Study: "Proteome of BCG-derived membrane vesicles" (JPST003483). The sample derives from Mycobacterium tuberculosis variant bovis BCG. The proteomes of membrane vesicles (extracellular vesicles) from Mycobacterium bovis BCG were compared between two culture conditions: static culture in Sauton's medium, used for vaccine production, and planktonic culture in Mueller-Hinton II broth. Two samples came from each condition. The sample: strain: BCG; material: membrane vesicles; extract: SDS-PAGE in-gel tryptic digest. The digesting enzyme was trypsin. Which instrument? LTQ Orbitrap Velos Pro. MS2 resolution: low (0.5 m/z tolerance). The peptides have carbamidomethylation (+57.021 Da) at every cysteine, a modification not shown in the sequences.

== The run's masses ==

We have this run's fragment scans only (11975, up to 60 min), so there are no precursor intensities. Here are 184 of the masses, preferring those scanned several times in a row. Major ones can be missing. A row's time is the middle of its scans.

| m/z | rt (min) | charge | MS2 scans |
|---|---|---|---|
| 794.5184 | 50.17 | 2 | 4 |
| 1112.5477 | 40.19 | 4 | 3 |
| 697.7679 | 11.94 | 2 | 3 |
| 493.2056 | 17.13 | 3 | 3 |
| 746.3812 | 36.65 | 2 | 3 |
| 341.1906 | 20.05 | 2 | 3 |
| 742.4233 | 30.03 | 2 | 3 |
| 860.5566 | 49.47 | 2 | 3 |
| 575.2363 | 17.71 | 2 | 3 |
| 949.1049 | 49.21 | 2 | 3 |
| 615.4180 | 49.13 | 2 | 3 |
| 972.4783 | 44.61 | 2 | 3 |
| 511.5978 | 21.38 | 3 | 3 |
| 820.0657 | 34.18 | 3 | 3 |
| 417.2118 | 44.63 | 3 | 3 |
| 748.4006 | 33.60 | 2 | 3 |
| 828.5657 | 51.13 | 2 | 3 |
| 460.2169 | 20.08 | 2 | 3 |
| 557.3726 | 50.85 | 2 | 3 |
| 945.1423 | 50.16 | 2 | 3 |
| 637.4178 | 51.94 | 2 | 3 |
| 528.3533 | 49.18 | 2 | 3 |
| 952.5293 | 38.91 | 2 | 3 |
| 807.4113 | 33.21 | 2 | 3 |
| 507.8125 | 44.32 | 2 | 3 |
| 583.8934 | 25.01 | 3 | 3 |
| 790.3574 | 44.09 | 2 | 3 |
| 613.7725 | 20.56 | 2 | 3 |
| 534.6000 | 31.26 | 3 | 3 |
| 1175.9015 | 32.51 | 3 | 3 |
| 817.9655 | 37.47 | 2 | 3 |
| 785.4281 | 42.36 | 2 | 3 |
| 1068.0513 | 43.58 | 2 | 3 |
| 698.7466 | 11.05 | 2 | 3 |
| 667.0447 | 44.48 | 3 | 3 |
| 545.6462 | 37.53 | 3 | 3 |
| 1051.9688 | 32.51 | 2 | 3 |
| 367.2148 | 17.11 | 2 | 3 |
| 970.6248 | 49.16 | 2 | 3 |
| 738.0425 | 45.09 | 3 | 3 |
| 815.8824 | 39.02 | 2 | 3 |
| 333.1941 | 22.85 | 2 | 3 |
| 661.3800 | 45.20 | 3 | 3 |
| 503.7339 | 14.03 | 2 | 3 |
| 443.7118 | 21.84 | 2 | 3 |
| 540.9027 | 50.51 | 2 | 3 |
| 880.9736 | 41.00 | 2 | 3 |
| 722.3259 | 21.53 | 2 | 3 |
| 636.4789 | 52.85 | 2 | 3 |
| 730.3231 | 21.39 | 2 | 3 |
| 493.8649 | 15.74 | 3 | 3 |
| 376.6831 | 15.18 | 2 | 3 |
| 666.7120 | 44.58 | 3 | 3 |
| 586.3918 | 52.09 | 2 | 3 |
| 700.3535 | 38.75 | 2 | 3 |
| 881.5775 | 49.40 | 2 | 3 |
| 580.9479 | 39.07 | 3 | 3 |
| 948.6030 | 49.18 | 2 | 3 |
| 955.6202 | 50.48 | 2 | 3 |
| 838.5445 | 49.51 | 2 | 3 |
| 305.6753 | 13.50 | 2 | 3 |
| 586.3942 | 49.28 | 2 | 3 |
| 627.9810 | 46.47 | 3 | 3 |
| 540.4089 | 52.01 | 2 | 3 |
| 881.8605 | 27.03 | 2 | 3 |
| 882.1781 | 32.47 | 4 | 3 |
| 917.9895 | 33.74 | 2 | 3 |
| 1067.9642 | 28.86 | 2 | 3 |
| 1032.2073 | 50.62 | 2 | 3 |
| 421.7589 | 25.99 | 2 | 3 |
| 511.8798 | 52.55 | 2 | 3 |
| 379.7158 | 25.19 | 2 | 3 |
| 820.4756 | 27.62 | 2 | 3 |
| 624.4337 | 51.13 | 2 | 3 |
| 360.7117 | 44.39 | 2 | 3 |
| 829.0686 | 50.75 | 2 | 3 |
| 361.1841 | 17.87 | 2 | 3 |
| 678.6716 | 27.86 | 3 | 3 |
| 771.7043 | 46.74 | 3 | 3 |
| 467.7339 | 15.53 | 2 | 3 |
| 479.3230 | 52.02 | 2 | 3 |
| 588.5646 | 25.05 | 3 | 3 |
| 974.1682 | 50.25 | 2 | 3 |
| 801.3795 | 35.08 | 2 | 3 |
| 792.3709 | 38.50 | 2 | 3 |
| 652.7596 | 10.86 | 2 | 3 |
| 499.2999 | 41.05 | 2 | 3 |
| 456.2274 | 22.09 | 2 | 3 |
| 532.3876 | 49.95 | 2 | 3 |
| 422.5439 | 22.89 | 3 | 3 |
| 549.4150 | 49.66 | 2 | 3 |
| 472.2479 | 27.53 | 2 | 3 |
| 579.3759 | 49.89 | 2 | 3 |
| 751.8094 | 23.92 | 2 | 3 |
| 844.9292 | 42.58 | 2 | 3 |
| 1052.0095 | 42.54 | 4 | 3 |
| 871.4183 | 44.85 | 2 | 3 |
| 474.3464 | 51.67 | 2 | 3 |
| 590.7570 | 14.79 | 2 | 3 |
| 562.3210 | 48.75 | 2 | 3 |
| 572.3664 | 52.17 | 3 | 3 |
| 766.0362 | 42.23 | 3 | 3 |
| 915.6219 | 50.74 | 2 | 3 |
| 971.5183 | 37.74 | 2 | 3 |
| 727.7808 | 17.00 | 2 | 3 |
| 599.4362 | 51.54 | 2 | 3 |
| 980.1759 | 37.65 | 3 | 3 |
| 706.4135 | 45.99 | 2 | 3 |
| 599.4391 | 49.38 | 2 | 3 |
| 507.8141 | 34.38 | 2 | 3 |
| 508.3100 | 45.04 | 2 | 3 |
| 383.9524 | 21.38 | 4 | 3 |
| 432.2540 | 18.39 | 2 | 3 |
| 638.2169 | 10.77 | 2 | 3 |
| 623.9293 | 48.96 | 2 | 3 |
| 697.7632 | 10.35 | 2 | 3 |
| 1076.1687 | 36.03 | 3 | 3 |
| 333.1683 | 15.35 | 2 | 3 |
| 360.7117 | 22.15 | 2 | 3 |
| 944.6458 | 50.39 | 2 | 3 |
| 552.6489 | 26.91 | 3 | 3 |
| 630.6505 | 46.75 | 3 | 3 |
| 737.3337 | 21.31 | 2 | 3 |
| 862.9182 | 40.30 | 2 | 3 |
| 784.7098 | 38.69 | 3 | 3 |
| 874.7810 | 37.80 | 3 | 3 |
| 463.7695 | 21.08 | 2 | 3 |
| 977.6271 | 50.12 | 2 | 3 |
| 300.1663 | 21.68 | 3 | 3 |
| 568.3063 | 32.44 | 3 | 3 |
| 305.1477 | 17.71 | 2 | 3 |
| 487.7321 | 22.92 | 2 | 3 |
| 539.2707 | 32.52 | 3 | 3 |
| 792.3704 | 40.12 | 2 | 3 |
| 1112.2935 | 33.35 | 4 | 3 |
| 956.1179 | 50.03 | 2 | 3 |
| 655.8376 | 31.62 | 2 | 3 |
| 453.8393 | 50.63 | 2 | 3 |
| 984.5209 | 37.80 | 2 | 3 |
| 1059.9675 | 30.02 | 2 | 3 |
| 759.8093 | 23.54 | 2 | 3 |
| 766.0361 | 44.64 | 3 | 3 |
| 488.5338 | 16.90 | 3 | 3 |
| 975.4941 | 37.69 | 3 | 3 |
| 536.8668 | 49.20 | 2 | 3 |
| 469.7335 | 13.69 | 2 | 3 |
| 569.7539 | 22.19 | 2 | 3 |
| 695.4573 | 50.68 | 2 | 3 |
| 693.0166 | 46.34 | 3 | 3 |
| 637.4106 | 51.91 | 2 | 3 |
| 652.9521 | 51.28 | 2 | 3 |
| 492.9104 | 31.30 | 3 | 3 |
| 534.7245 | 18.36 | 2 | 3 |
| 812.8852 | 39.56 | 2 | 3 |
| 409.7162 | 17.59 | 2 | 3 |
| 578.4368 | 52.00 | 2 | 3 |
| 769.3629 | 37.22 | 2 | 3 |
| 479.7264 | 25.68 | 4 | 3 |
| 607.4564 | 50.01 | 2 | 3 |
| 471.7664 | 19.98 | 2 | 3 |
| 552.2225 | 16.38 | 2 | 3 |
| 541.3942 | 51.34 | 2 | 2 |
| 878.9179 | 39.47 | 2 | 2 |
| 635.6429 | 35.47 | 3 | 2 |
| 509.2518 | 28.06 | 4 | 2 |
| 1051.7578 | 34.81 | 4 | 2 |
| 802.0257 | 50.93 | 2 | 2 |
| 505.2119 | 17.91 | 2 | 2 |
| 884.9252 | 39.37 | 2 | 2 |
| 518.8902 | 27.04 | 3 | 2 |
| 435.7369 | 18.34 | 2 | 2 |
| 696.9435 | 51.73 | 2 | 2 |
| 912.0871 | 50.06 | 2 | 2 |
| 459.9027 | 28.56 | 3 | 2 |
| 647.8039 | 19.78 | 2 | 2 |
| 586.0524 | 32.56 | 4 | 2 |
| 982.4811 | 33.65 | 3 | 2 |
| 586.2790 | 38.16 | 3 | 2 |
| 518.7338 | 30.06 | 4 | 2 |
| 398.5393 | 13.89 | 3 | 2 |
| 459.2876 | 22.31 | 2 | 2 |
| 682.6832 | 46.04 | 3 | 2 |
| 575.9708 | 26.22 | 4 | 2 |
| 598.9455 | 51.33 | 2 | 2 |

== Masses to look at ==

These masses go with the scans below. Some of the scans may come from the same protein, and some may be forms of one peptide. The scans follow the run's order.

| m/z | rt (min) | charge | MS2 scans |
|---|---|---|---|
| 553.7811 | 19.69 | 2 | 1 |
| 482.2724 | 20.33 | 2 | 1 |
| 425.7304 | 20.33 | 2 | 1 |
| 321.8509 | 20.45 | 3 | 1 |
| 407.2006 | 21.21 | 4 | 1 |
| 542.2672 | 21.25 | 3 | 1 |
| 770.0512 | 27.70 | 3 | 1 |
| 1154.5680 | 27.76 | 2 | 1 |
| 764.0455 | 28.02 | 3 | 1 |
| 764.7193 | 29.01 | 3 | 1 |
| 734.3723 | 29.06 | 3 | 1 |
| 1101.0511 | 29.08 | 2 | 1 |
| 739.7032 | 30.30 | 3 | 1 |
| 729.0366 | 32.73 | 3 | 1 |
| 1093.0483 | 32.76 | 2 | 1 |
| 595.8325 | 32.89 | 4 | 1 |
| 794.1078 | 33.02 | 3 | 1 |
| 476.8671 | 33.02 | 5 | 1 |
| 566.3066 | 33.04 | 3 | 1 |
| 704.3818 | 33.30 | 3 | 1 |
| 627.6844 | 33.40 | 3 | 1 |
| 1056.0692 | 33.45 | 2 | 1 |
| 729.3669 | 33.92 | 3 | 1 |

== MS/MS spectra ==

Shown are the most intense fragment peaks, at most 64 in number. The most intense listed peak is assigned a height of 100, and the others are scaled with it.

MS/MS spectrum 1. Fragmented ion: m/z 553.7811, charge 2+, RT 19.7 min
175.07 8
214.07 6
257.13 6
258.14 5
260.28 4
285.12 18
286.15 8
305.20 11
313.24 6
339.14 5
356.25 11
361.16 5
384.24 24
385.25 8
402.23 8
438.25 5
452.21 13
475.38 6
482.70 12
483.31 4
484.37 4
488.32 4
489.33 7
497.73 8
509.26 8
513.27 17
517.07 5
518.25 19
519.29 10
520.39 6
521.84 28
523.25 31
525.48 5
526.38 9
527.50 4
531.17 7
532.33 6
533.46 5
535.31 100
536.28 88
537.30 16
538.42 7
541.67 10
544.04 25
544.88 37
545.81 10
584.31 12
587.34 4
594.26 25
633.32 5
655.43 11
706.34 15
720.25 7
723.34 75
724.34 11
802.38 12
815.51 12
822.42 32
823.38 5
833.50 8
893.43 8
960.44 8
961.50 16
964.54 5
Interpreted peaks: 305.20 (y(3)); 452.21 (y(4)); 523.25 (y(5)); 594.26 (y(6)); 723.34 (y(7)); 822.42 (y(8)); 893.43 (y(9)); 964.54 (y(10)); 482.70 (y(10)^2); 518.25 (y(11)^2); 214.07 (b(3)); 285.12 (b(4)); 384.24 (b(5)); 513.27 (b(6)); 584.31 (b(7)); 655.43 (b(8)); 802.38 (b(9)); 960.44 (b(11)); 706.34 (y(7)-NH3); 257.13 (a(4)); 356.25 (a(5)); 544.88 (p-H2O^2); 385.25 (b(5)+i); 724.34 (y(7)+i); 823.38 (y(8)+i)
Best candidate: AAAAVEAAM[Oxidation]SAK
Confidence in the match: very high
Other contenders: none close

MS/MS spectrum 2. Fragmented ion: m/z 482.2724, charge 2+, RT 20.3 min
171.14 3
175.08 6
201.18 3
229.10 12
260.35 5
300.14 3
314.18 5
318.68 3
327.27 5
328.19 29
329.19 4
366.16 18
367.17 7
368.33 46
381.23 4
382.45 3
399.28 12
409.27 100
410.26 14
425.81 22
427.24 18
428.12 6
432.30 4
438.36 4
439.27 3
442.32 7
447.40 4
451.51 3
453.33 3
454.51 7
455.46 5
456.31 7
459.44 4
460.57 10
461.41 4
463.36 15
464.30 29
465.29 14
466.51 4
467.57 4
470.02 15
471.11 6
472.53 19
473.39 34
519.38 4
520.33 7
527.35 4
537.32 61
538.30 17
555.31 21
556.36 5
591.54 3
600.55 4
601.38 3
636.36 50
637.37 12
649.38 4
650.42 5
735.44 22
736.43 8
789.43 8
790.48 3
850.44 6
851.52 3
Interpreted peaks: 175.08 (y(1)); 409.27 (y(3)); 537.32 (y(4)); 636.36 (y(5)); 735.44 (y(6)); 368.33 (y(6)^2); 850.44 (y(7)); 425.81 (y(7)^2); 229.10 (b(2)); 328.19 (b(3)); 427.24 (b(4)); 555.31 (b(5)); 789.43 (b(7)); 520.33 (y(4)-NH3); 201.18 (a(2)); 300.14 (a(3)); 399.28 (a(4)); 527.35 (a(5)); 473.39 (p-H2O^2); 410.26 (y(3)+i); 428.12 (b(4)+i); 556.36 (b(5)+i); 637.37 (y(5)+i); 736.43 (y(6)+i); 790.48 (b(7)+i); 851.52 (y(7)+i)
Best candidate: IDVVQPHR
Confidence in the match: very high
Other contenders: none close

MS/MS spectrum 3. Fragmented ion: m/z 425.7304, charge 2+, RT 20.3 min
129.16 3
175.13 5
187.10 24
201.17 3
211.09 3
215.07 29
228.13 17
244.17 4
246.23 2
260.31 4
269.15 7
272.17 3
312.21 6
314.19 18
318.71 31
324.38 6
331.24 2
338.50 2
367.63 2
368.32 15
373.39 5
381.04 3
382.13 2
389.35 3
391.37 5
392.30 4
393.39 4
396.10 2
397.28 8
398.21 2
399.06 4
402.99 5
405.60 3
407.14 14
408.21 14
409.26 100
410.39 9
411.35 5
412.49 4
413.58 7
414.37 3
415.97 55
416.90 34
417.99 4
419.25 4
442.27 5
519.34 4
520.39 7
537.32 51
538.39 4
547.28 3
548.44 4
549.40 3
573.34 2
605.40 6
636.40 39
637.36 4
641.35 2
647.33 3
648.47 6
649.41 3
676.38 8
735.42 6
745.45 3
Relative to scan 2, the neutral mass is about 113.08 Da lighter. Recurring here: that scan's y(1), y(3), y(4), y(5), y(6) and y(6)^2. Moved by the same mass: scan 2's b(3) to 215.07 (b(2) here), b(4) to 314.19 (b(3) here), b(5) to 442.27 (b(4) here), b(7) to 676.38 (b(6) here).
Interpreted peaks: 175.13 (y(1)); 312.21 (y(2)); 409.26 (y(3)); 537.32 (y(4)); 636.40 (y(5)); 318.71 (y(5)^2); 735.42 (y(6)); 368.32 (y(6)^2); 215.07 (b(2)); 314.19 (b(3)); 442.27 (b(4)); 676.38 (b(6)); 187.10 (a(2)); 410.39 (y(3)+i); 538.39 (y(4)+i); 637.36 (y(5)+i)
Best candidate: DVVQPHR
Confidence in the match: very high
Other contenders: none close

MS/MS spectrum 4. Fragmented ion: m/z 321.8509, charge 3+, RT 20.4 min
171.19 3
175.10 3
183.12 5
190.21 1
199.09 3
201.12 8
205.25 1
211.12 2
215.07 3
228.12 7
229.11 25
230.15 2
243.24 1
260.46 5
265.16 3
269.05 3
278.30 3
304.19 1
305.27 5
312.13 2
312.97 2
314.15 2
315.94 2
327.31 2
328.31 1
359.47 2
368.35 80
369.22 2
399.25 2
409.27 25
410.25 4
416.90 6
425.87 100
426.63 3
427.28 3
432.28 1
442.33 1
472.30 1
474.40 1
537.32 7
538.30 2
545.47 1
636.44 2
Same neutral mass as scan 2, in a different charge state and at about the same time. The peaks in common include scan 2's b(2), b(4), y(1), y(3), y(5), y(6)^2 and y(7)^2.
Interpreted peaks: 175.10 (y(1)); 409.27 (y(3)); 636.44 (y(5)); 368.35 (y(6)^2); 425.87 (y(7)^2); 229.11 (b(2)); 427.28 (b(4)); 201.12 (a(2)); 410.25 (y(3)+i)
Best candidate: IDVVQPHR
Confidence in the match: very high
Other contenders: none close

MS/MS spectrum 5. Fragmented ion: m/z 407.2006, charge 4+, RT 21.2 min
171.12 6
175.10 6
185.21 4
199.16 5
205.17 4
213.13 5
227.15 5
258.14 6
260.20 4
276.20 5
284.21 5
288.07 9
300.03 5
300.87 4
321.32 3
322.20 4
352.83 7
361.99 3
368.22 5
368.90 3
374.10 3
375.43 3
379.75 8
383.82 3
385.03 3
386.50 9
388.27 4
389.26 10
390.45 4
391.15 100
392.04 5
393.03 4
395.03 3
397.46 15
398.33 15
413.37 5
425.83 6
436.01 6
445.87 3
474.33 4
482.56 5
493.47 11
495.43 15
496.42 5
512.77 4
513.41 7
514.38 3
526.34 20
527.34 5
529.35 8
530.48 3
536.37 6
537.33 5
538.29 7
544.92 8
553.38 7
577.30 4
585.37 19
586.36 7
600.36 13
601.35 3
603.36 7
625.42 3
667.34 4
Interpreted peaks: 175.10 (y(1)); 493.47 (y(13)^3); 495.43 (b(9)^2); 544.92 (b(10)^2); 391.15 (y(3)-H2O); 392.04 (y(3)-H2O+i)
Best candidate: M[Oxidation]GDGERIDVVQPHR isolated at M+1
Confidence in the match: moderate
Other contenders: M[Oxidation]GDGERIDVVQ[Deamidated]PHR (very low)
Either deamidation, or the instrument picked a heavier isotope.

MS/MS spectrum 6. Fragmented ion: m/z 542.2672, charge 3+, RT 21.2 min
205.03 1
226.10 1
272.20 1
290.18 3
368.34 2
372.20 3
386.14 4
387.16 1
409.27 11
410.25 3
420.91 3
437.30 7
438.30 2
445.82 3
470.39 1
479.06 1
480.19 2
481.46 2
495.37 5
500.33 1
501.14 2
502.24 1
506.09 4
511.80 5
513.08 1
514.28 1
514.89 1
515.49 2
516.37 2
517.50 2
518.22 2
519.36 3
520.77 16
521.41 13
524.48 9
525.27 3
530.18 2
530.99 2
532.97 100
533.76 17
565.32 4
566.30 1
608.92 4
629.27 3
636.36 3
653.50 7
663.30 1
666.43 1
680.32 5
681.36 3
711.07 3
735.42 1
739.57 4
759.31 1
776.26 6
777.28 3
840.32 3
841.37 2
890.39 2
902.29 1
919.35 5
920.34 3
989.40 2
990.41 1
Against scan 2, this peptide measures about 661.25 Da heavier. Recurring here: scan 2's y(3) and y(5). Shifted by that mass: that scan's b(3) to 989.40 (b(9) here).
Interpreted peaks: 409.27 (y(3)); 636.36 (y(5)); 653.50 (y(11)^2); 711.07 (y(12)^2); 739.57 (y(13)^2); 506.09 (b(5)); 445.82 (b(8)^2); 989.40 (b(9)); 495.37 (b(9)^2); 608.92 (b(11)^2); 519.36 (y(4)-H2O); 410.25 (y(3)+i); 990.41 (b(9)+i)
Best candidate: M[Oxidation]GDGERIDVVQPHR
Confidence in the match: high
Other contenders: none close

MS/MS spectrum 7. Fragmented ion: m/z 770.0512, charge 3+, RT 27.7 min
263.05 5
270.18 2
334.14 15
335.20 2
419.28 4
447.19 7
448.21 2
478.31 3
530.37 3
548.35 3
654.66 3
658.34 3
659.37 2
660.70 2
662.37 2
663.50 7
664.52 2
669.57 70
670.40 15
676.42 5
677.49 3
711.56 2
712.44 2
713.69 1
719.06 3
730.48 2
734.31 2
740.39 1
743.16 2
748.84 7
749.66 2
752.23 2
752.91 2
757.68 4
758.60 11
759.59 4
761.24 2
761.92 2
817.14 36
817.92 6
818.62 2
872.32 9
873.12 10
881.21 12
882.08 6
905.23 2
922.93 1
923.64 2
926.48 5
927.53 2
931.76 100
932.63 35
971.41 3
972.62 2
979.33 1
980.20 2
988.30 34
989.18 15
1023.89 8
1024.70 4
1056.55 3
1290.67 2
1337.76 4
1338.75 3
Interpreted peaks: 478.31 (y(4)); 926.48 (y(8)); 1337.76 (y(12)); 669.57 (y(12)^2); 719.06 (y(13)^2); 817.14 (y(15)^2); 881.21 (y(16)^2); 931.76 (y(17)^2); 988.30 (y(18)^2); 263.05 (b(2)); 334.14 (b(3)); 447.19 (b(4)); 548.35 (b(5)); 676.42 (b(6)); 971.41 (b(9)); 758.60 (y(14)-H2O^2); 658.34 (b(6)-H2O); 872.32 (b(8) or y(16)-H2O^2); 1023.89 (y(19)^2 or b(19)-H2O^2); 448.21 (b(4)+i); 927.53 (y(8)+i); 1338.75 (y(12)+i)
Best candidate: M[Oxidation]DAITQVPVPANEPVHDYAPK
Confidence in the match: very high
Other contenders: none close

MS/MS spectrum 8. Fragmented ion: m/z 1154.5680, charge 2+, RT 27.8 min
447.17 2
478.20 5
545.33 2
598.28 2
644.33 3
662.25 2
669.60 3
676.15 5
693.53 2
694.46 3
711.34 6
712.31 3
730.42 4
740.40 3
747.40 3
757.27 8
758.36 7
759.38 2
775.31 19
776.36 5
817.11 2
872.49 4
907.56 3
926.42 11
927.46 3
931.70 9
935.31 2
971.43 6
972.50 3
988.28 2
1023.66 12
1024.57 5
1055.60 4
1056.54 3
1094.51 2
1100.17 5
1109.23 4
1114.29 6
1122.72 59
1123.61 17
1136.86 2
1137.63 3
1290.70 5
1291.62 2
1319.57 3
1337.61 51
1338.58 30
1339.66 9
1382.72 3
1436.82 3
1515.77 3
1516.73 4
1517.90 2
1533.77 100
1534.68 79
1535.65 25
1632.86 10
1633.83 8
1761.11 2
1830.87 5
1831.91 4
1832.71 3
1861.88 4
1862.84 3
The same neutral mass as scan 7, in a different charge state and at about the same time. Recurring here: that scan's b(4), b(6), b(9), y(4), y(8), y(12), y(15)^2 and y(17)^2.
Interpreted peaks: 478.20 (y(4)); 730.42 (y(6)); 926.42 (y(8)); 1055.60 (y(9)); 1337.61 (y(12)); 1436.82 (y(13)); 1533.77 (y(14)); 1632.86 (y(15)); 817.11 (y(15)^2); 1861.88 (y(17)); 931.70 (y(17)^2); 1023.66 (y(19)^2); 447.17 (b(4)); 676.15 (b(6)); 775.31 (b(7)); 971.43 (b(9)); 1382.72 (b(13)); 1830.87 (b(17)); 1319.57 (y(12)-H2O); 1515.77 (y(14)-H2O); 1516.73 (y(14)-NH3); 757.27 (b(7)-H2O); 747.40 (a(7)); 776.36 (b(7)+i); 927.46 (y(8)+i); 972.50 (b(9)+i); 1056.54 (y(9)+i); 1338.58 (y(12)+i); 1517.90 (y(14)-NH3+i); 1534.68 (y(14)+i); 1633.83 (y(15)+i); 1831.91 (b(17)+i); 1862.84 (y(17)+i)
Best candidate: M[Oxidation]DAITQVPVPANEPVHDYAPK
Confidence in the match: very high
Other contenders: none close

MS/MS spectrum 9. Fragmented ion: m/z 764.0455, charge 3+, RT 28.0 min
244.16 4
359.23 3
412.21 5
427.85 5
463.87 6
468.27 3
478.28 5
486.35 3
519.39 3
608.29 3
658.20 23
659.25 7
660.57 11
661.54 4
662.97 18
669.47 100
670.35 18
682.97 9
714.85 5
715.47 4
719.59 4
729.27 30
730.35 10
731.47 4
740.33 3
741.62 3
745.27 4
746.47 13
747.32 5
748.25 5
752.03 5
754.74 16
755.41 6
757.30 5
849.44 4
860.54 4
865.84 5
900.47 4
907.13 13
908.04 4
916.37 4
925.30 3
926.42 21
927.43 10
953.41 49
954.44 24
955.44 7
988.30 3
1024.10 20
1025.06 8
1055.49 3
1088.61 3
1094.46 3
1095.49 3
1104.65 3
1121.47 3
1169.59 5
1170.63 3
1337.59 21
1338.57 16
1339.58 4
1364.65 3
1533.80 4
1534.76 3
Interpreted peaks: 244.16 (y(2)); 478.28 (y(4)); 730.35 (y(6)); 926.42 (y(8)); 463.87 (y(8)^2); 1055.49 (y(9)); 1169.59 (y(10)); 1337.59 (y(12)); 669.47 (y(12)^2); 1533.80 (y(14)); 658.20 (b(6)); 757.30 (b(7)); 953.41 (b(9)); 1121.47 (b(11)); 1364.65 (b(13)); 849.44 (b(16)^2); 907.13 (b(17)^2); 1024.10 (b(19)^2); 740.33 (b(7)-NH3); 729.27 (a(7)); 660.57 (y(12)-H2O^2 or y(12)-NH3^2); 682.97 (b(13)^2 or y(19)^3); 659.25 (b(6)+i); 927.43 (y(8)+i); 954.44 (b(9)+i); 1170.63 (y(10)+i); 1338.57 (y(12)+i); 1534.76 (y(14)+i)
Best candidate: M[Oxidation]D[Dehydrated]AITQVPVPANEPVHDYAPK
Confidence in the match: low
Other contenders: M[Oxidation]DAIT[Dehydrated]QVPVPANEPVHDYAPK (low)
Localization is not certain.

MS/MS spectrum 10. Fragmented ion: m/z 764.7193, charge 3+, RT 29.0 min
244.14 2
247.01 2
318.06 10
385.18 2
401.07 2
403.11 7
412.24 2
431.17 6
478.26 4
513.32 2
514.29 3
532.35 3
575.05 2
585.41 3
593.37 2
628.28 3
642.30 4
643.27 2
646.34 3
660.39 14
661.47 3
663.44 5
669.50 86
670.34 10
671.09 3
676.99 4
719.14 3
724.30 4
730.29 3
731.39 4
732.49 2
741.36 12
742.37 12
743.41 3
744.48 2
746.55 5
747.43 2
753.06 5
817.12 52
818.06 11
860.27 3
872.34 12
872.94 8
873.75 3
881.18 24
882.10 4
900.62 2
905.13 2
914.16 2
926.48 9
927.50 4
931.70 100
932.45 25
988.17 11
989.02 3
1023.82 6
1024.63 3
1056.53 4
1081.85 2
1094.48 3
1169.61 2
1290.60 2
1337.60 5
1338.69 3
Against scan 8, this peptide measures about 15.99 Da lighter. The peaks in common include that scan's y(4), y(6), y(8), y(12), y(15)^2 and y(17)^2. Moved by the same mass: that scan's b(4) to 431.17.
Interpreted peaks: 244.14 (y(2)); 478.26 (y(4)); 593.37 (y(5)); 730.29 (y(6)); 926.48 (y(8)); 1169.61 (y(10)); 585.41 (y(10)^2); 1337.60 (y(12)); 669.50 (y(12)^2); 817.12 (y(15)^2); 881.18 (y(16)^2); 931.70 (y(17)^2); 988.17 (y(18)^2); 247.01 (b(2)); 318.06 (b(3)); 431.17 (b(4)); 532.35 (b(5)); 514.29 (b(5)-H2O); 642.30 (b(6)-H2O); 741.36 (b(7)-H2O); 731.39 (a(7)); 660.39 (b(6) or y(12)-H2O^2); 872.34 (y(16)-NH3^2 or y(16)-H2O^2); 1338.69 (y(12)+i)
Best candidate: MDAITQVPVPANEPVHDYAPK
Confidence in the match: very high
Other contenders: none close

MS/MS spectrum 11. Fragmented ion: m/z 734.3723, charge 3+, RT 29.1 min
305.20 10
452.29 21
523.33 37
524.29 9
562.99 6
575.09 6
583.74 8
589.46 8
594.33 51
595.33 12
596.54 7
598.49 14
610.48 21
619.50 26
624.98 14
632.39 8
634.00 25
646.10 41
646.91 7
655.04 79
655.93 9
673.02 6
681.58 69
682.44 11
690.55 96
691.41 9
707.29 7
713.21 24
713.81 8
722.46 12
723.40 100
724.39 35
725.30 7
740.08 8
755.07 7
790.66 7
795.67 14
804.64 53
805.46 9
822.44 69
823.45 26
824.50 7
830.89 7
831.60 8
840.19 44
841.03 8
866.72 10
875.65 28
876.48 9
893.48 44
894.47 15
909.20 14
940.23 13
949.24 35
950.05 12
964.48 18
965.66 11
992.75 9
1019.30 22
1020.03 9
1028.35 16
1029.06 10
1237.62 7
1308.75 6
Relative to scan 1, this peptide measures about 1094.55 Da heavier. The peaks in common include scan 1's y(3), y(4), y(5), y(6), y(7), y(8), y(9) and y(10). Moved by the same mass: scan 1's b(3) to 1308.75 (b(14) here).
Interpreted peaks: 305.20 (y(3)); 452.29 (y(4)); 523.33 (y(5)); 594.33 (y(6)); 723.40 (y(7)); 822.44 (y(8)); 893.48 (y(9)); 964.48 (y(10)); 909.20 (y(19)^2); 583.74 (b(12)^2); 1237.62 (b(13)); 619.50 (b(13)^2); 1308.75 (b(14)); 655.04 (b(14)^2); 690.55 (b(15)^2); 740.08 (b(16)^2); 804.64 (b(17)^2); 840.19 (b(18)^2); 875.65 (b(19)^2); 949.24 (b(20)^2); 992.75 (b(21)^2); 1028.35 (b(22)^2); 610.48 (b(13)-H2O^2); 681.58 (b(15)-H2O^2); 795.67 (b(17)-H2O^2); 830.89 (b(18)-H2O^2); 866.72 (b(19)-H2O^2); 940.23 (b(20)-H2O^2); 524.29 (y(5)+i); 595.33 (y(6)+i); 724.39 (y(7)+i); 823.45 (y(8)+i); 894.47 (y(9)+i)
Best candidate: LGTLTNATHADAAAAVEAAM[Oxidation]SAK
Confidence in the match: very high
Other contenders: none close

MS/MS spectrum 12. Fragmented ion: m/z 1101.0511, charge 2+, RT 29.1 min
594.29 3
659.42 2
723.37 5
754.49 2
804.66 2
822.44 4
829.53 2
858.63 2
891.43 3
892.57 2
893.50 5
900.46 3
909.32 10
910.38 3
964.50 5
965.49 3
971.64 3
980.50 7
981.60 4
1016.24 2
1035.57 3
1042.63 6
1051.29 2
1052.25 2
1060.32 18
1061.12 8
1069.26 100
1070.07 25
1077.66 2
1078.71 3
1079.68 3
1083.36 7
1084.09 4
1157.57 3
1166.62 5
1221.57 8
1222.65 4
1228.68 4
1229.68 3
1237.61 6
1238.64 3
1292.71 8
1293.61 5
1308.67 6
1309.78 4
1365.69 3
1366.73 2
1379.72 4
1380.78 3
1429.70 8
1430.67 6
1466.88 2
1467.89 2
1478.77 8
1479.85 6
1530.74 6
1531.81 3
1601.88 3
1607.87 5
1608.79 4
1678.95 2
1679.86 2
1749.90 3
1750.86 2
The same neutral mass as scan 11, in a different charge state and at about the same time. The peaks in common include scan 11's b(13), b(14), y(6), y(7), y(8), y(9) and y(10).
Interpreted peaks: 594.29 (y(6)); 723.37 (y(7)); 822.44 (y(8)); 893.50 (y(9)); 964.50 (y(10)); 1035.57 (y(11)); 1221.57 (y(13)); 1292.71 (y(14)); 1429.70 (y(15)); 1530.74 (y(16)); 1601.88 (y(17)); 980.50 (b(10)); 1166.62 (b(12)); 1237.61 (b(13)); 1308.67 (b(14)); 1379.72 (b(15)); 1478.77 (b(16)); 1607.87 (b(17)); 1678.95 (b(18)); 1749.90 (b(19)); 754.49 (b(8)-H2O); 891.43 (b(9)-H2O); 909.32 (b(9) or y(19)^2); 981.60 (b(10)+i); 1222.65 (y(13)+i); 1238.64 (b(13)+i); 1293.61 (y(14)+i); 1309.78 (b(14)+i); 1380.78 (b(15)+i); 1430.67 (y(15)+i); 1479.85 (b(16)+i); 1531.81 (y(16)+i); 1608.79 (b(17)+i); 1679.86 (b(18)+i); 1750.86 (b(19)+i)
Best candidate: LGTLTNATHADAAAAVEAAM[Oxidation]SAK
Confidence in the match: very high
Other contenders: none close

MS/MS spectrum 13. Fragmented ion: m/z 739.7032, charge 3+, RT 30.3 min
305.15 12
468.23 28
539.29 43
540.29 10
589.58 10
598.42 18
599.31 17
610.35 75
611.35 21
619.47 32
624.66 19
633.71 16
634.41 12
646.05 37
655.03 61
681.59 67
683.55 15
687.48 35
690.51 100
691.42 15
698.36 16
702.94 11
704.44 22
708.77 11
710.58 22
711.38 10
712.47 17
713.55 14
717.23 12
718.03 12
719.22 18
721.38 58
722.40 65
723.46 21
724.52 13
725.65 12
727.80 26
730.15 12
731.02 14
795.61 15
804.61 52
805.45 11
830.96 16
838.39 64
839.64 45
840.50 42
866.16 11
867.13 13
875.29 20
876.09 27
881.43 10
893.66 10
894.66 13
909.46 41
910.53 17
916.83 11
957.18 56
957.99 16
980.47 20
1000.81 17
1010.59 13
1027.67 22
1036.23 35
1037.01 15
Compared with scan 11, this peptide measures about 15.99 Da heavier. Recurring here: scan 11's b(15)^2, b(17)^2 and y(3). Moved by the same mass, divided by the ion's charge: scan 11's b(20)^2 to 957.18, b(21)^2 to 1000.81, b(22)^2 to 1036.23, y(4) to 468.23, y(5) to 539.29.
Interpreted peaks: 305.15 (y(3)); 468.23 (y(4)); 539.29 (y(5)); 610.35 (y(6)); 838.39 (y(8)); 980.47 (y(10)); 690.51 (b(15)^2); 804.61 (b(17)^2); 957.18 (b(20)^2); 1000.81 (b(21)^2); 1036.23 (b(22)^2); 731.02 (b(16)-H2O^2); 795.61 (b(17)-H2O^2); 830.96 (b(18)-H2O^2); 619.47 (y(13)^2 or b(13)^2); 655.03 (b(14)^2 or y(14)^2); 909.46 (y(9) or b(9)); 540.29 (y(5)+i); 611.35 (y(6)+i)
Best candidate: LGTLTNATHADAAAAVEAAM[Dioxidation]SAK
Confidence in the match: high
Other contenders: none close

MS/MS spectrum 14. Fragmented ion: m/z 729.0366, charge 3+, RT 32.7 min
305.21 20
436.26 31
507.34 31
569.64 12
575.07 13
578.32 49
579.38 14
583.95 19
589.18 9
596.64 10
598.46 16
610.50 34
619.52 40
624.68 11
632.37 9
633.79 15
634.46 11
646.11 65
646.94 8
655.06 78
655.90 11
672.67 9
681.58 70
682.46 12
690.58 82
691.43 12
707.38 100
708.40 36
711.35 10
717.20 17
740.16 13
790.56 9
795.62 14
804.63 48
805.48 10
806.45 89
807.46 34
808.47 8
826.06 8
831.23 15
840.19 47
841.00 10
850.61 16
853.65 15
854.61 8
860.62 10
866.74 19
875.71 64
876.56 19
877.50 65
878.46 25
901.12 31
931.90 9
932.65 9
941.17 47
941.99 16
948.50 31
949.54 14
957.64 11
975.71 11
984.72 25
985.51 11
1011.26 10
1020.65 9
Relative to scan 12, the neutral mass is about 16.00 Da lighter. Shifted by that mass: that scan's y(6) to 578.32, y(7) to 707.38, y(8) to 806.45, y(9) to 877.50, y(10) to 948.50.
Interpreted peaks: 305.21 (y(3)); 436.26 (y(4)); 507.34 (y(5)); 578.32 (y(6)); 707.38 (y(7)); 806.45 (y(8)); 877.50 (y(9)); 948.50 (y(10)); 850.61 (y(18)^2); 901.12 (y(19)^2); 957.64 (y(20)^2); 583.95 (b(12)^2); 619.52 (b(13)^2); 655.06 (b(14)^2); 690.58 (b(15)^2); 740.16 (b(16)^2); 804.63 (b(17)^2); 840.19 (b(18)^2); 875.71 (b(19)^2); 941.17 (b(20)^2); 984.72 (b(21)^2); 610.50 (b(13)-H2O^2); 681.58 (b(15)-H2O^2); 795.62 (b(17)-H2O^2); 975.71 (b(21)-H2O^2); 579.38 (y(6)+i); 708.40 (y(7)+i); 807.46 (y(8)+i); 878.46 (y(9)+i); 949.54 (y(10)+i)
Best candidate: LGTLTNATHADAAAAVEAAMSAK
Confidence in the match: very high
Other contenders: none close

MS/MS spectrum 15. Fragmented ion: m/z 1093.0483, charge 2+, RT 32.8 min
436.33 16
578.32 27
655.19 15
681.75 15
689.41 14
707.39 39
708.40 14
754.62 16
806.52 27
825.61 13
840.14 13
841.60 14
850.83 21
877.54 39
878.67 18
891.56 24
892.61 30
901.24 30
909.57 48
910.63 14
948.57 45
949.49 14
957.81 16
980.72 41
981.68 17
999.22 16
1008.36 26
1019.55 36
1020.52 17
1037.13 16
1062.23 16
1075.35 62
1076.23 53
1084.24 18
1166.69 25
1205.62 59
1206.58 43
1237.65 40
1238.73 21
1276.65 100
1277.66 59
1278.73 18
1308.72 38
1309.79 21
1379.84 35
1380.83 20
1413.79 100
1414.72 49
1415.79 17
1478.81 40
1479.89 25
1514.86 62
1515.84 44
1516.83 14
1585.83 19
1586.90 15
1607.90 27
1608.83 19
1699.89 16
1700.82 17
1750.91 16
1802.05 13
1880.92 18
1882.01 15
Same neutral mass as scan 14, in a different charge state and at about the same time. Recurring here: scan 14's y(6), y(7), y(8), y(9), y(10), y(18)^2, y(19)^2 and y(20)^2.
Interpreted peaks: 436.33 (y(4)); 578.32 (y(6)); 707.39 (y(7)); 806.52 (y(8)); 877.54 (y(9)); 948.57 (y(10)); 1019.55 (y(11)); 1205.62 (y(13)); 1276.65 (y(14)); 1413.79 (y(15)); 1514.86 (y(16)); 1585.83 (y(17)); 1699.89 (y(18)); 850.83 (y(18)^2); 901.24 (y(19)^2); 957.81 (y(20)^2); 1008.36 (y(21)^2); 909.57 (b(9)); 980.72 (b(10)); 1166.69 (b(12)); 1237.65 (b(13)); 1308.72 (b(14)); 1379.84 (b(15)); 1478.81 (b(16)); 1607.90 (b(17)); 840.14 (b(18)^2); 1880.92 (b(20)); 689.41 (y(7)-H2O); 841.60 (y(18)-H2O^2); 999.22 (y(21)-H2O^2); 754.62 (b(8)-H2O); 891.56 (b(9)-H2O); 892.61 (b(9)-NH3); 1084.24 (p-H2O^2); 708.40 (y(7)+i); 878.67 (y(9)+i); 910.63 (b(9)+i); 949.49 (y(10)+i); 981.68 (b(10)+i); 1020.52 (y(11)+i); 1206.58 (y(13)+i); 1238.73 (b(13)+i); 1277.66 (y(14)+i); 1309.79 (b(14)+i); 1380.83 (b(15)+i); 1414.72 (y(15)+i); 1479.89 (b(16)+i); 1515.84 (y(16)+i); 1586.90 (y(17)+i); 1608.83 (b(17)+i); 1700.82 (y(18)+i); 1882.01 (b(20)+i)
Best candidate: LGTLTNATHADAAAAVEAAMSAK
Confidence in the match: very high
Other contenders: none close

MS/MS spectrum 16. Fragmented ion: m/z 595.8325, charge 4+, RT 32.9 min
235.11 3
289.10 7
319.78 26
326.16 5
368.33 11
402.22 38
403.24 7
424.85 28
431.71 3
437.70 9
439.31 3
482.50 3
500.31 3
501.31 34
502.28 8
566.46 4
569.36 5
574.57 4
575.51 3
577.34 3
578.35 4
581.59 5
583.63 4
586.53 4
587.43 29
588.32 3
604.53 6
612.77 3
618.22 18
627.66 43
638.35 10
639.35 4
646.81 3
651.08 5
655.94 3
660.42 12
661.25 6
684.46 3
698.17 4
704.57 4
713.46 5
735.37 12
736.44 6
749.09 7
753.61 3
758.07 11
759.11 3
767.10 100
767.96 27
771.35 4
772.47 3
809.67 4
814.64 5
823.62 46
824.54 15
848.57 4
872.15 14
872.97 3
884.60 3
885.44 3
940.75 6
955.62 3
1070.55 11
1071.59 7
Interpreted peaks: 289.10 (y(3)); 402.22 (y(4)); 501.31 (y(5)); 638.35 (y(6)); 319.78 (y(6)^2); 735.37 (y(7)); 368.33 (y(7)^2); 848.57 (y(8)); 424.85 (y(8)^2); 587.43 (y(11)^2); 655.94 (y(12)^2); 437.70 (y(12)^3); 713.46 (y(13)^2); 749.09 (y(14)^2); 500.31 (b(4)); 684.46 (b(6)); 771.35 (b(7)); 955.62 (b(9)); 1070.55 (b(10)); 767.10 (b(14)^2); 823.62 (b(15)^2); 872.15 (b(16)^2); 660.42 (b(18)^3); 758.07 (b(14)-H2O^2); 627.66 (b(17)^3 or y(18)^3); 403.24 (y(4)+i); 502.28 (y(5)+i); 639.35 (y(6)+i); 736.44 (y(7)+i); 772.47 (b(7)+i); 1071.59 (b(10)+i)
Best candidate: LRTELASLADHPIDLPHVIGGR
Confidence in the match: very high
Other contenders: none close

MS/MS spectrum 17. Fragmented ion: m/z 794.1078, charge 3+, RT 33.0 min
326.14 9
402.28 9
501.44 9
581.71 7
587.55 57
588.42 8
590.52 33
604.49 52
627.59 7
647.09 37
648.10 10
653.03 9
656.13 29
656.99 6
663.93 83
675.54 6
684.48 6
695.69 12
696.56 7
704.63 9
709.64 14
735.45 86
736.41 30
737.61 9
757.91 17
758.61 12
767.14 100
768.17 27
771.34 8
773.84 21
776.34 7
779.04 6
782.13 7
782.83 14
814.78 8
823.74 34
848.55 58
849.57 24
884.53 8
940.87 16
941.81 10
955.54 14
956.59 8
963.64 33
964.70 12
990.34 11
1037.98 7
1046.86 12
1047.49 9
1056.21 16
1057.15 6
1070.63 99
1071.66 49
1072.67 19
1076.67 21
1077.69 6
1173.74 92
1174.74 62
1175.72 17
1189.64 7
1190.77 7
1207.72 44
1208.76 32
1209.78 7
The same neutral mass as scan 16, in a different charge state and at about the same time. Shared peaks include that scan's b(14)^2, b(15)^2, y(4), y(5), y(7), y(8), y(11)^2 and y(12)^2.
Interpreted peaks: 402.28 (y(4)); 501.44 (y(5)); 735.45 (y(7)); 848.55 (y(8)); 963.64 (y(9)); 1076.67 (y(10)); 1173.74 (y(11)); 587.55 (y(11)^2); 656.13 (y(12)^2); 1056.21 (y(20)^2); 684.48 (b(6)); 771.34 (b(7)); 955.54 (b(9)); 1070.63 (b(10)); 1207.72 (b(11)); 604.49 (b(11)^2); 653.03 (b(12)^2); 709.64 (b(13)^2); 767.14 (b(14)^2); 823.74 (b(15)^2); 990.34 (b(18)^2); 1046.86 (b(19)^2); 1189.64 (b(11)-H2O); 757.91 (b(14)-H2O^2); 704.63 (y(20)^3 or y(13)-H2O^2); 940.87 (b(17)^2 or y(18)^2); 736.41 (y(7)+i); 849.57 (y(8)+i); 956.59 (b(9)+i); 964.70 (y(9)+i); 1071.66 (b(10)+i); 1077.69 (y(10)+i); 1174.74 (y(11)+i); 1208.76 (b(11)+i)
Best candidate: LRTELASLADHPIDLPHVIGGR
Confidence in the match: very high
Other contenders: none close

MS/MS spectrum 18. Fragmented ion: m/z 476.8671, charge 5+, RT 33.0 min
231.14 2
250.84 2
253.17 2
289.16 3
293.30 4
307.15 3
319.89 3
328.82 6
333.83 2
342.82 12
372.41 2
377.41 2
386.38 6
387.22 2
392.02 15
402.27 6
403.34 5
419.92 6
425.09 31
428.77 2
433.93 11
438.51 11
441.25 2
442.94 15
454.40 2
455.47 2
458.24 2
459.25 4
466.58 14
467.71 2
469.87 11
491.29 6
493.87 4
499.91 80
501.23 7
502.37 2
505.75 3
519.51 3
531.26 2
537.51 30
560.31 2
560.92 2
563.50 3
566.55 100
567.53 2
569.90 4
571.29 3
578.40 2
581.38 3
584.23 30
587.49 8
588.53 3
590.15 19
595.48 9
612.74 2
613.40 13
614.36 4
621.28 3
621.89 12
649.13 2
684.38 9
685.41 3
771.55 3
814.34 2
The same neutral mass as scan 16, in a different charge state and at about the same time. Recurring here: scan 16's b(6), b(7), y(3), y(4), y(5), y(8)^2 and y(11)^2.
Interpreted peaks: 289.16 (y(3)); 402.27 (y(4)); 501.23 (y(5)); 425.09 (y(8)^2); 587.49 (y(11)^2); 392.02 (y(11)^3); 499.91 (y(14)^3); 537.51 (y(15)^3); 566.55 (y(16)^3); 590.15 (y(17)^3); 613.40 (b(5)); 684.38 (b(6)); 342.82 (b(6)^2); 771.55 (b(7)); 442.94 (b(8)^2); 253.17 (b(2)-NH3); 595.48 (b(11)-H2O^2 or b(5)-H2O); 502.37 (y(5)+i); 614.36 (b(5)+i); 685.41 (b(6)+i)
Best candidate: LRTELASLADHPIDLPHVIGGR
Confidence in the match: very high
Other contenders: none close

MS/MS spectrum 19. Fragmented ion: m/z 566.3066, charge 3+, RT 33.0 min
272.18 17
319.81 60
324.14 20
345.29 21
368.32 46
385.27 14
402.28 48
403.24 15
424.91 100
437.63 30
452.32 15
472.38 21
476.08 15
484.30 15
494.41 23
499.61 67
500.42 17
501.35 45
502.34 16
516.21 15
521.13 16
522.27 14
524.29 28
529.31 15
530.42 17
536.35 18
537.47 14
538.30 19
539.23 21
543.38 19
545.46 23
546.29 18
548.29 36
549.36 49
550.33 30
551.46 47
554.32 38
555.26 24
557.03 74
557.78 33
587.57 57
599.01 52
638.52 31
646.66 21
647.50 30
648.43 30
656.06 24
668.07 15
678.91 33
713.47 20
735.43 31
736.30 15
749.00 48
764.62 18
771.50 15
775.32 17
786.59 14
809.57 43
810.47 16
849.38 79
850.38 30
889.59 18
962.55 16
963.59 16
Relative to scan 18, this peptide measures about 683.40 Da lighter. Recurring here: that scan's y(4), y(5), y(8)^2 and y(11)^2.
Interpreted peaks: 402.28 (y(4)); 501.35 (y(5)); 638.52 (y(6)); 319.81 (y(6)^2); 735.43 (y(7)); 424.91 (y(8)^2); 587.57 (y(11)^2); 656.06 (y(12)^2); 437.63 (y(12)^3); 713.47 (y(13)^2); 749.00 (y(14)^2); 272.18 (b(3)); 524.29 (b(5)); 849.38 (b(8)); 962.55 (b(9)); 599.01 (b(11)^2); 648.43 (b(12)^2); 385.27 (y(4)-NH3); 484.30 (y(5)-NH3); 403.24 (y(4)+i); 502.34 (y(5)+i); 736.30 (y(7)+i); 850.38 (b(8)+i)
Best candidate: SLADHPIDLPHVIGGR
Confidence in the match: very high
Other contenders: none close

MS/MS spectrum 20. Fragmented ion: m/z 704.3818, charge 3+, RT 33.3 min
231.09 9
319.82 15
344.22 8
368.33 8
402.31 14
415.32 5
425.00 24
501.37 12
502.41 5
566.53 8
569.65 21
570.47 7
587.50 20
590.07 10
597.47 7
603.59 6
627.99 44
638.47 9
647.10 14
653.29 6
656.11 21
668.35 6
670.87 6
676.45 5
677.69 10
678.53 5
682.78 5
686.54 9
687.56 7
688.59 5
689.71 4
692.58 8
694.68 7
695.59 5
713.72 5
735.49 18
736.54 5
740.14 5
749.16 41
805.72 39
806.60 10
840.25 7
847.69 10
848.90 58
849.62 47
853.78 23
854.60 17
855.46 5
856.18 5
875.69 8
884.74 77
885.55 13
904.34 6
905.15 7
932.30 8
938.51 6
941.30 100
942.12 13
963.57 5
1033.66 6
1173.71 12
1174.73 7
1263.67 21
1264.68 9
Relative to scan 18, the neutral mass is about 269.18 Da lighter. Shared peaks include scan 18's y(4), y(5), y(8)^2, y(11)^2 and y(17)^3. Shifted by that mass: scan 18's b(5) to 344.22 (b(3) here), b(6) to 415.32 (b(4) here).
Interpreted peaks: 402.31 (y(4)); 501.37 (y(5)); 638.47 (y(6)); 319.82 (y(6)^2); 735.49 (y(7)); 368.33 (y(7)^2); 425.00 (y(8)^2); 963.57 (y(9)); 1173.71 (y(11)); 587.50 (y(11)^2); 656.11 (y(12)^2); 713.72 (y(13)^2); 749.16 (y(14)^2); 805.72 (y(15)^2); 848.90 (y(16)^2); 884.74 (y(17)^2); 590.07 (y(17)^3); 941.30 (y(18)^2); 627.99 (y(18)^3); 231.09 (b(2)); 344.22 (b(3)); 415.32 (b(4)); 686.54 (b(7)); 938.51 (b(9)); 1263.67 (b(12)); 647.10 (y(12)-H2O^2); 875.69 (y(17)-H2O^2); 668.35 (b(7)-H2O); 736.54 (y(7)+i); 1174.73 (y(11)+i); 1264.68 (b(12)+i)
Best candidate: TELASLADHPIDLPHVIGGR
Confidence in the match: very high
Other contenders: none close

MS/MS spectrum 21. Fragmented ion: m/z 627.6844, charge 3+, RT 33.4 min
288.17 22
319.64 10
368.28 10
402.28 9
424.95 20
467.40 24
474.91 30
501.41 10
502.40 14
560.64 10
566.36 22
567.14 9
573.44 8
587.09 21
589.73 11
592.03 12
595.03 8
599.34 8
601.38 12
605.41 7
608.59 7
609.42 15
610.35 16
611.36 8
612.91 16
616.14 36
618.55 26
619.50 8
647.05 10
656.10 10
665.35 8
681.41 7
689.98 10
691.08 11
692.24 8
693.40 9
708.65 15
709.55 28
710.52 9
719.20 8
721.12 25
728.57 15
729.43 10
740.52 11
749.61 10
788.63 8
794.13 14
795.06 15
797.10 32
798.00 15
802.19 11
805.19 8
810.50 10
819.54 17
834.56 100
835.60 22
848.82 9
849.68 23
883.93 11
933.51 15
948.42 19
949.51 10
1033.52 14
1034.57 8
Relative to scan 19, the neutral mass is about 184.13 Da heavier. Recurring here: scan 19's y(4), y(5), y(8)^2 and y(12)^2. Shifted by that mass, divided by the ion's charge: scan 19's b(8) to 1033.52 (b(10) here), b(11)^2 to 691.08 (b(13)^2 here).
Interpreted peaks: 402.28 (y(4)); 501.41 (y(5)); 424.95 (y(8)^2); 656.10 (y(12)^2); 1033.52 (b(10)); 691.08 (b(13)^2); 797.10 (b(15)^2); 1034.57 (b(10)+i)
Best candidate: LASLADHPIDLPHVIGGR
Confidence in the match: very high
Other contenders: none close

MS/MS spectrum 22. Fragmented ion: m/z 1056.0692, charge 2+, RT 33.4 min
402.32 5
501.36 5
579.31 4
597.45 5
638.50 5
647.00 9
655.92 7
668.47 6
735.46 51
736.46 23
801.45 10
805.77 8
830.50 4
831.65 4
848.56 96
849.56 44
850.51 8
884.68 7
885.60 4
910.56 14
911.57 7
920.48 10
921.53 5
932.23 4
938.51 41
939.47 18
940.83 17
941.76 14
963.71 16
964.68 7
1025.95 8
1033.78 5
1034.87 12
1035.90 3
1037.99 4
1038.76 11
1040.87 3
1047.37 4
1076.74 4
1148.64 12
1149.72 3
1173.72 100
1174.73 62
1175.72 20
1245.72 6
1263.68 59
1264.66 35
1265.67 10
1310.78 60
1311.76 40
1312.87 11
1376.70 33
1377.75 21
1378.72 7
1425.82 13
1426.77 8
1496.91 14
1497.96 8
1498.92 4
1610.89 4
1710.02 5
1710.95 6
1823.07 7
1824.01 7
Same neutral mass as scan 20, in a different charge state and at about the same time. Recurring here: scan 20's y(4), y(5), y(6), y(7), y(9), y(11), y(12)^2 and y(17)^2.
Interpreted peaks: 402.32 (y(4)); 501.36 (y(5)); 638.50 (y(6)); 735.46 (y(7)); 848.56 (y(8)); 963.71 (y(9)); 1076.74 (y(10)); 1173.72 (y(11)); 1310.78 (y(12)); 655.92 (y(12)^2); 1425.82 (y(13)); 1496.91 (y(14)); 884.68 (y(17)^2); 801.45 (b(8)); 938.51 (b(9)); 1148.64 (b(11)); 1263.68 (b(12)); 1376.70 (b(13)); 1610.89 (b(15)); 1710.02 (b(16)); 1823.07 (b(17)); 830.50 (y(8)-H2O); 831.65 (y(8)-NH3); 647.00 (y(12)-H2O^2); 597.45 (b(6)-H2O); 668.47 (b(7)-H2O); 920.48 (b(9)-H2O); 1245.72 (b(12)-H2O); 910.56 (a(9)); 940.83 (b(18)^2 or y(18)^2); 736.46 (y(7)+i); 849.56 (y(8)+i); 939.47 (b(9)+i); 964.68 (y(9)+i); 1149.72 (b(11)+i); 1174.73 (y(11)+i); 1264.66 (b(12)+i); 1311.76 (y(12)+i); 1377.75 (b(13)+i); 1426.77 (y(13)+i); 1497.96 (y(14)+i); 1710.95 (b(16)+i); 1824.01 (b(17)+i)
Best candidate: TELASLADHPIDLPHVIGGR
Confidence in the match: very high
Other contenders: none close

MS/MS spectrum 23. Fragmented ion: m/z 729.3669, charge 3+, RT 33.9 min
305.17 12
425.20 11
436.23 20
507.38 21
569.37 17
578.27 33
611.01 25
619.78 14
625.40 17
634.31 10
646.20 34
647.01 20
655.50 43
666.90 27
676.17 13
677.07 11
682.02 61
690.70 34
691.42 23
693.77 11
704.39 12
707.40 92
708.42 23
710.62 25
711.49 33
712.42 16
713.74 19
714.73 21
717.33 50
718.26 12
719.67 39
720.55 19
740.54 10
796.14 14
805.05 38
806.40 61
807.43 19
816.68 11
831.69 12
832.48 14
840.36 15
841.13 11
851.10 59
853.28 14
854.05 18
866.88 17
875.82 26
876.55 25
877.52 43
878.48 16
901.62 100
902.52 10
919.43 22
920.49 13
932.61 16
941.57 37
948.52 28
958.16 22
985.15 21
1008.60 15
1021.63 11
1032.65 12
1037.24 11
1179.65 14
Compared with scan 14, this peptide measures about 0.99 Da heavier. The peaks in common include scan 14's y(4), y(5), y(6), y(7), y(8), y(9), y(10) and y(18)^2.
Interpreted peaks: 305.17 (y(3)); 436.23 (y(4)); 507.38 (y(5)); 578.27 (y(6)); 707.40 (y(7)); 806.40 (y(8)); 877.52 (y(9)); 948.52 (y(10)); 851.10 (y(18)^2); 901.62 (y(19)^2); 958.16 (y(20)^2); 1008.60 (y(21)^2); 1037.24 (y(22)^2); 619.78 (b(13)^2); 655.50 (b(14)^2); 690.70 (b(15)^2); 740.54 (b(16)^2); 805.05 (b(17)^2); 840.36 (b(18)^2); 941.57 (b(20)^2); 985.15 (b(21)^2); 611.01 (b(13)-H2O^2); 682.02 (b(15)-H2O^2); 932.61 (b(20)-H2O^2); 708.42 (y(7)+i); 807.43 (y(8)+i); 878.48 (y(9)+i)
Best candidate: LGTLTN[Deamidated]ATHADAAAAVEAAMSAK
Confidence in the match: high
Other contenders: none close

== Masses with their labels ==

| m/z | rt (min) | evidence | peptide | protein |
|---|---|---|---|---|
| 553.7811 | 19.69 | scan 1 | AAAAVEAAM[Oxidation]SAK | rocA |
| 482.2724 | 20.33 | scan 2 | IDVVQPHR | rocA |
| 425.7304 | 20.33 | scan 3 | DVVQPHR | rocA |
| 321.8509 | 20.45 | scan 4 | IDVVQPHR | rocA |
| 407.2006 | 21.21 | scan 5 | M[Oxidation]GDGERIDVVQPHR isolated at M+1 (uncertain) | rocA |
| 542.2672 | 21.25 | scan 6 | M[Oxidation]GDGERIDVVQPHR | rocA |
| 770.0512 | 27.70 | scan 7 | M[Oxidation]DAITQVPVPANEPVHDYAPK | rocA |
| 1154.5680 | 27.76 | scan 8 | M[Oxidation]DAITQVPVPANEPVHDYAPK | rocA |
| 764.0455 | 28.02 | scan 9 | M[Oxidation]D[Dehydrated]AITQVPVPANEPVHDYAPK (site uncertain) | rocA |
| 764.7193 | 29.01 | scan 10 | MDAITQVPVPANEPVHDYAPK | rocA |
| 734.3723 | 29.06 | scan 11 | LGTLTNATHADAAAAVEAAM[Oxidation]SAK | rocA |
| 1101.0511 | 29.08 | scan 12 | LGTLTNATHADAAAAVEAAM[Oxidation]SAK | rocA |
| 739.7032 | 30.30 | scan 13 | LGTLTNATHADAAAAVEAAM[Dioxidation]SAK | rocA |
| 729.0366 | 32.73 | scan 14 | LGTLTNATHADAAAAVEAAMSAK | rocA |
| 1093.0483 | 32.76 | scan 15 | LGTLTNATHADAAAAVEAAMSAK | rocA |
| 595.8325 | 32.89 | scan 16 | LRTELASLADHPIDLPHVIGGR | rocA |
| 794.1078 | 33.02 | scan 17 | LRTELASLADHPIDLPHVIGGR | rocA |
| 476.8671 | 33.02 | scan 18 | LRTELASLADHPIDLPHVIGGR | rocA |
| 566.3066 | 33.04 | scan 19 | SLADHPIDLPHVIGGR | rocA |
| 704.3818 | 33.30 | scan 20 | TELASLADHPIDLPHVIGGR | rocA |
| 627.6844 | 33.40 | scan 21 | LASLADHPIDLPHVIGGR | rocA |
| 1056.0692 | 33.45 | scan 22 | TELASLADHPIDLPHVIGGR | rocA |
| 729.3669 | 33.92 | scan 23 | LGTLTN[Deamidated]ATHADAAAAVEAAMSAK | rocA |

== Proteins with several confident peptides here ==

- Scans 1, 2, 3, 4, 5, 6, 7, 8, 9, 10, 11, 12, 13, 14, 15, 16, 17, 18, 19, 20, 21, 22 and 23: 10 peptides of L-glutamate gamma-semialdehyde dehydrogenase (rocA, O50443). These scans cover residues 1-21, 28-49, 52-65 and 70-92 of its 543 residues.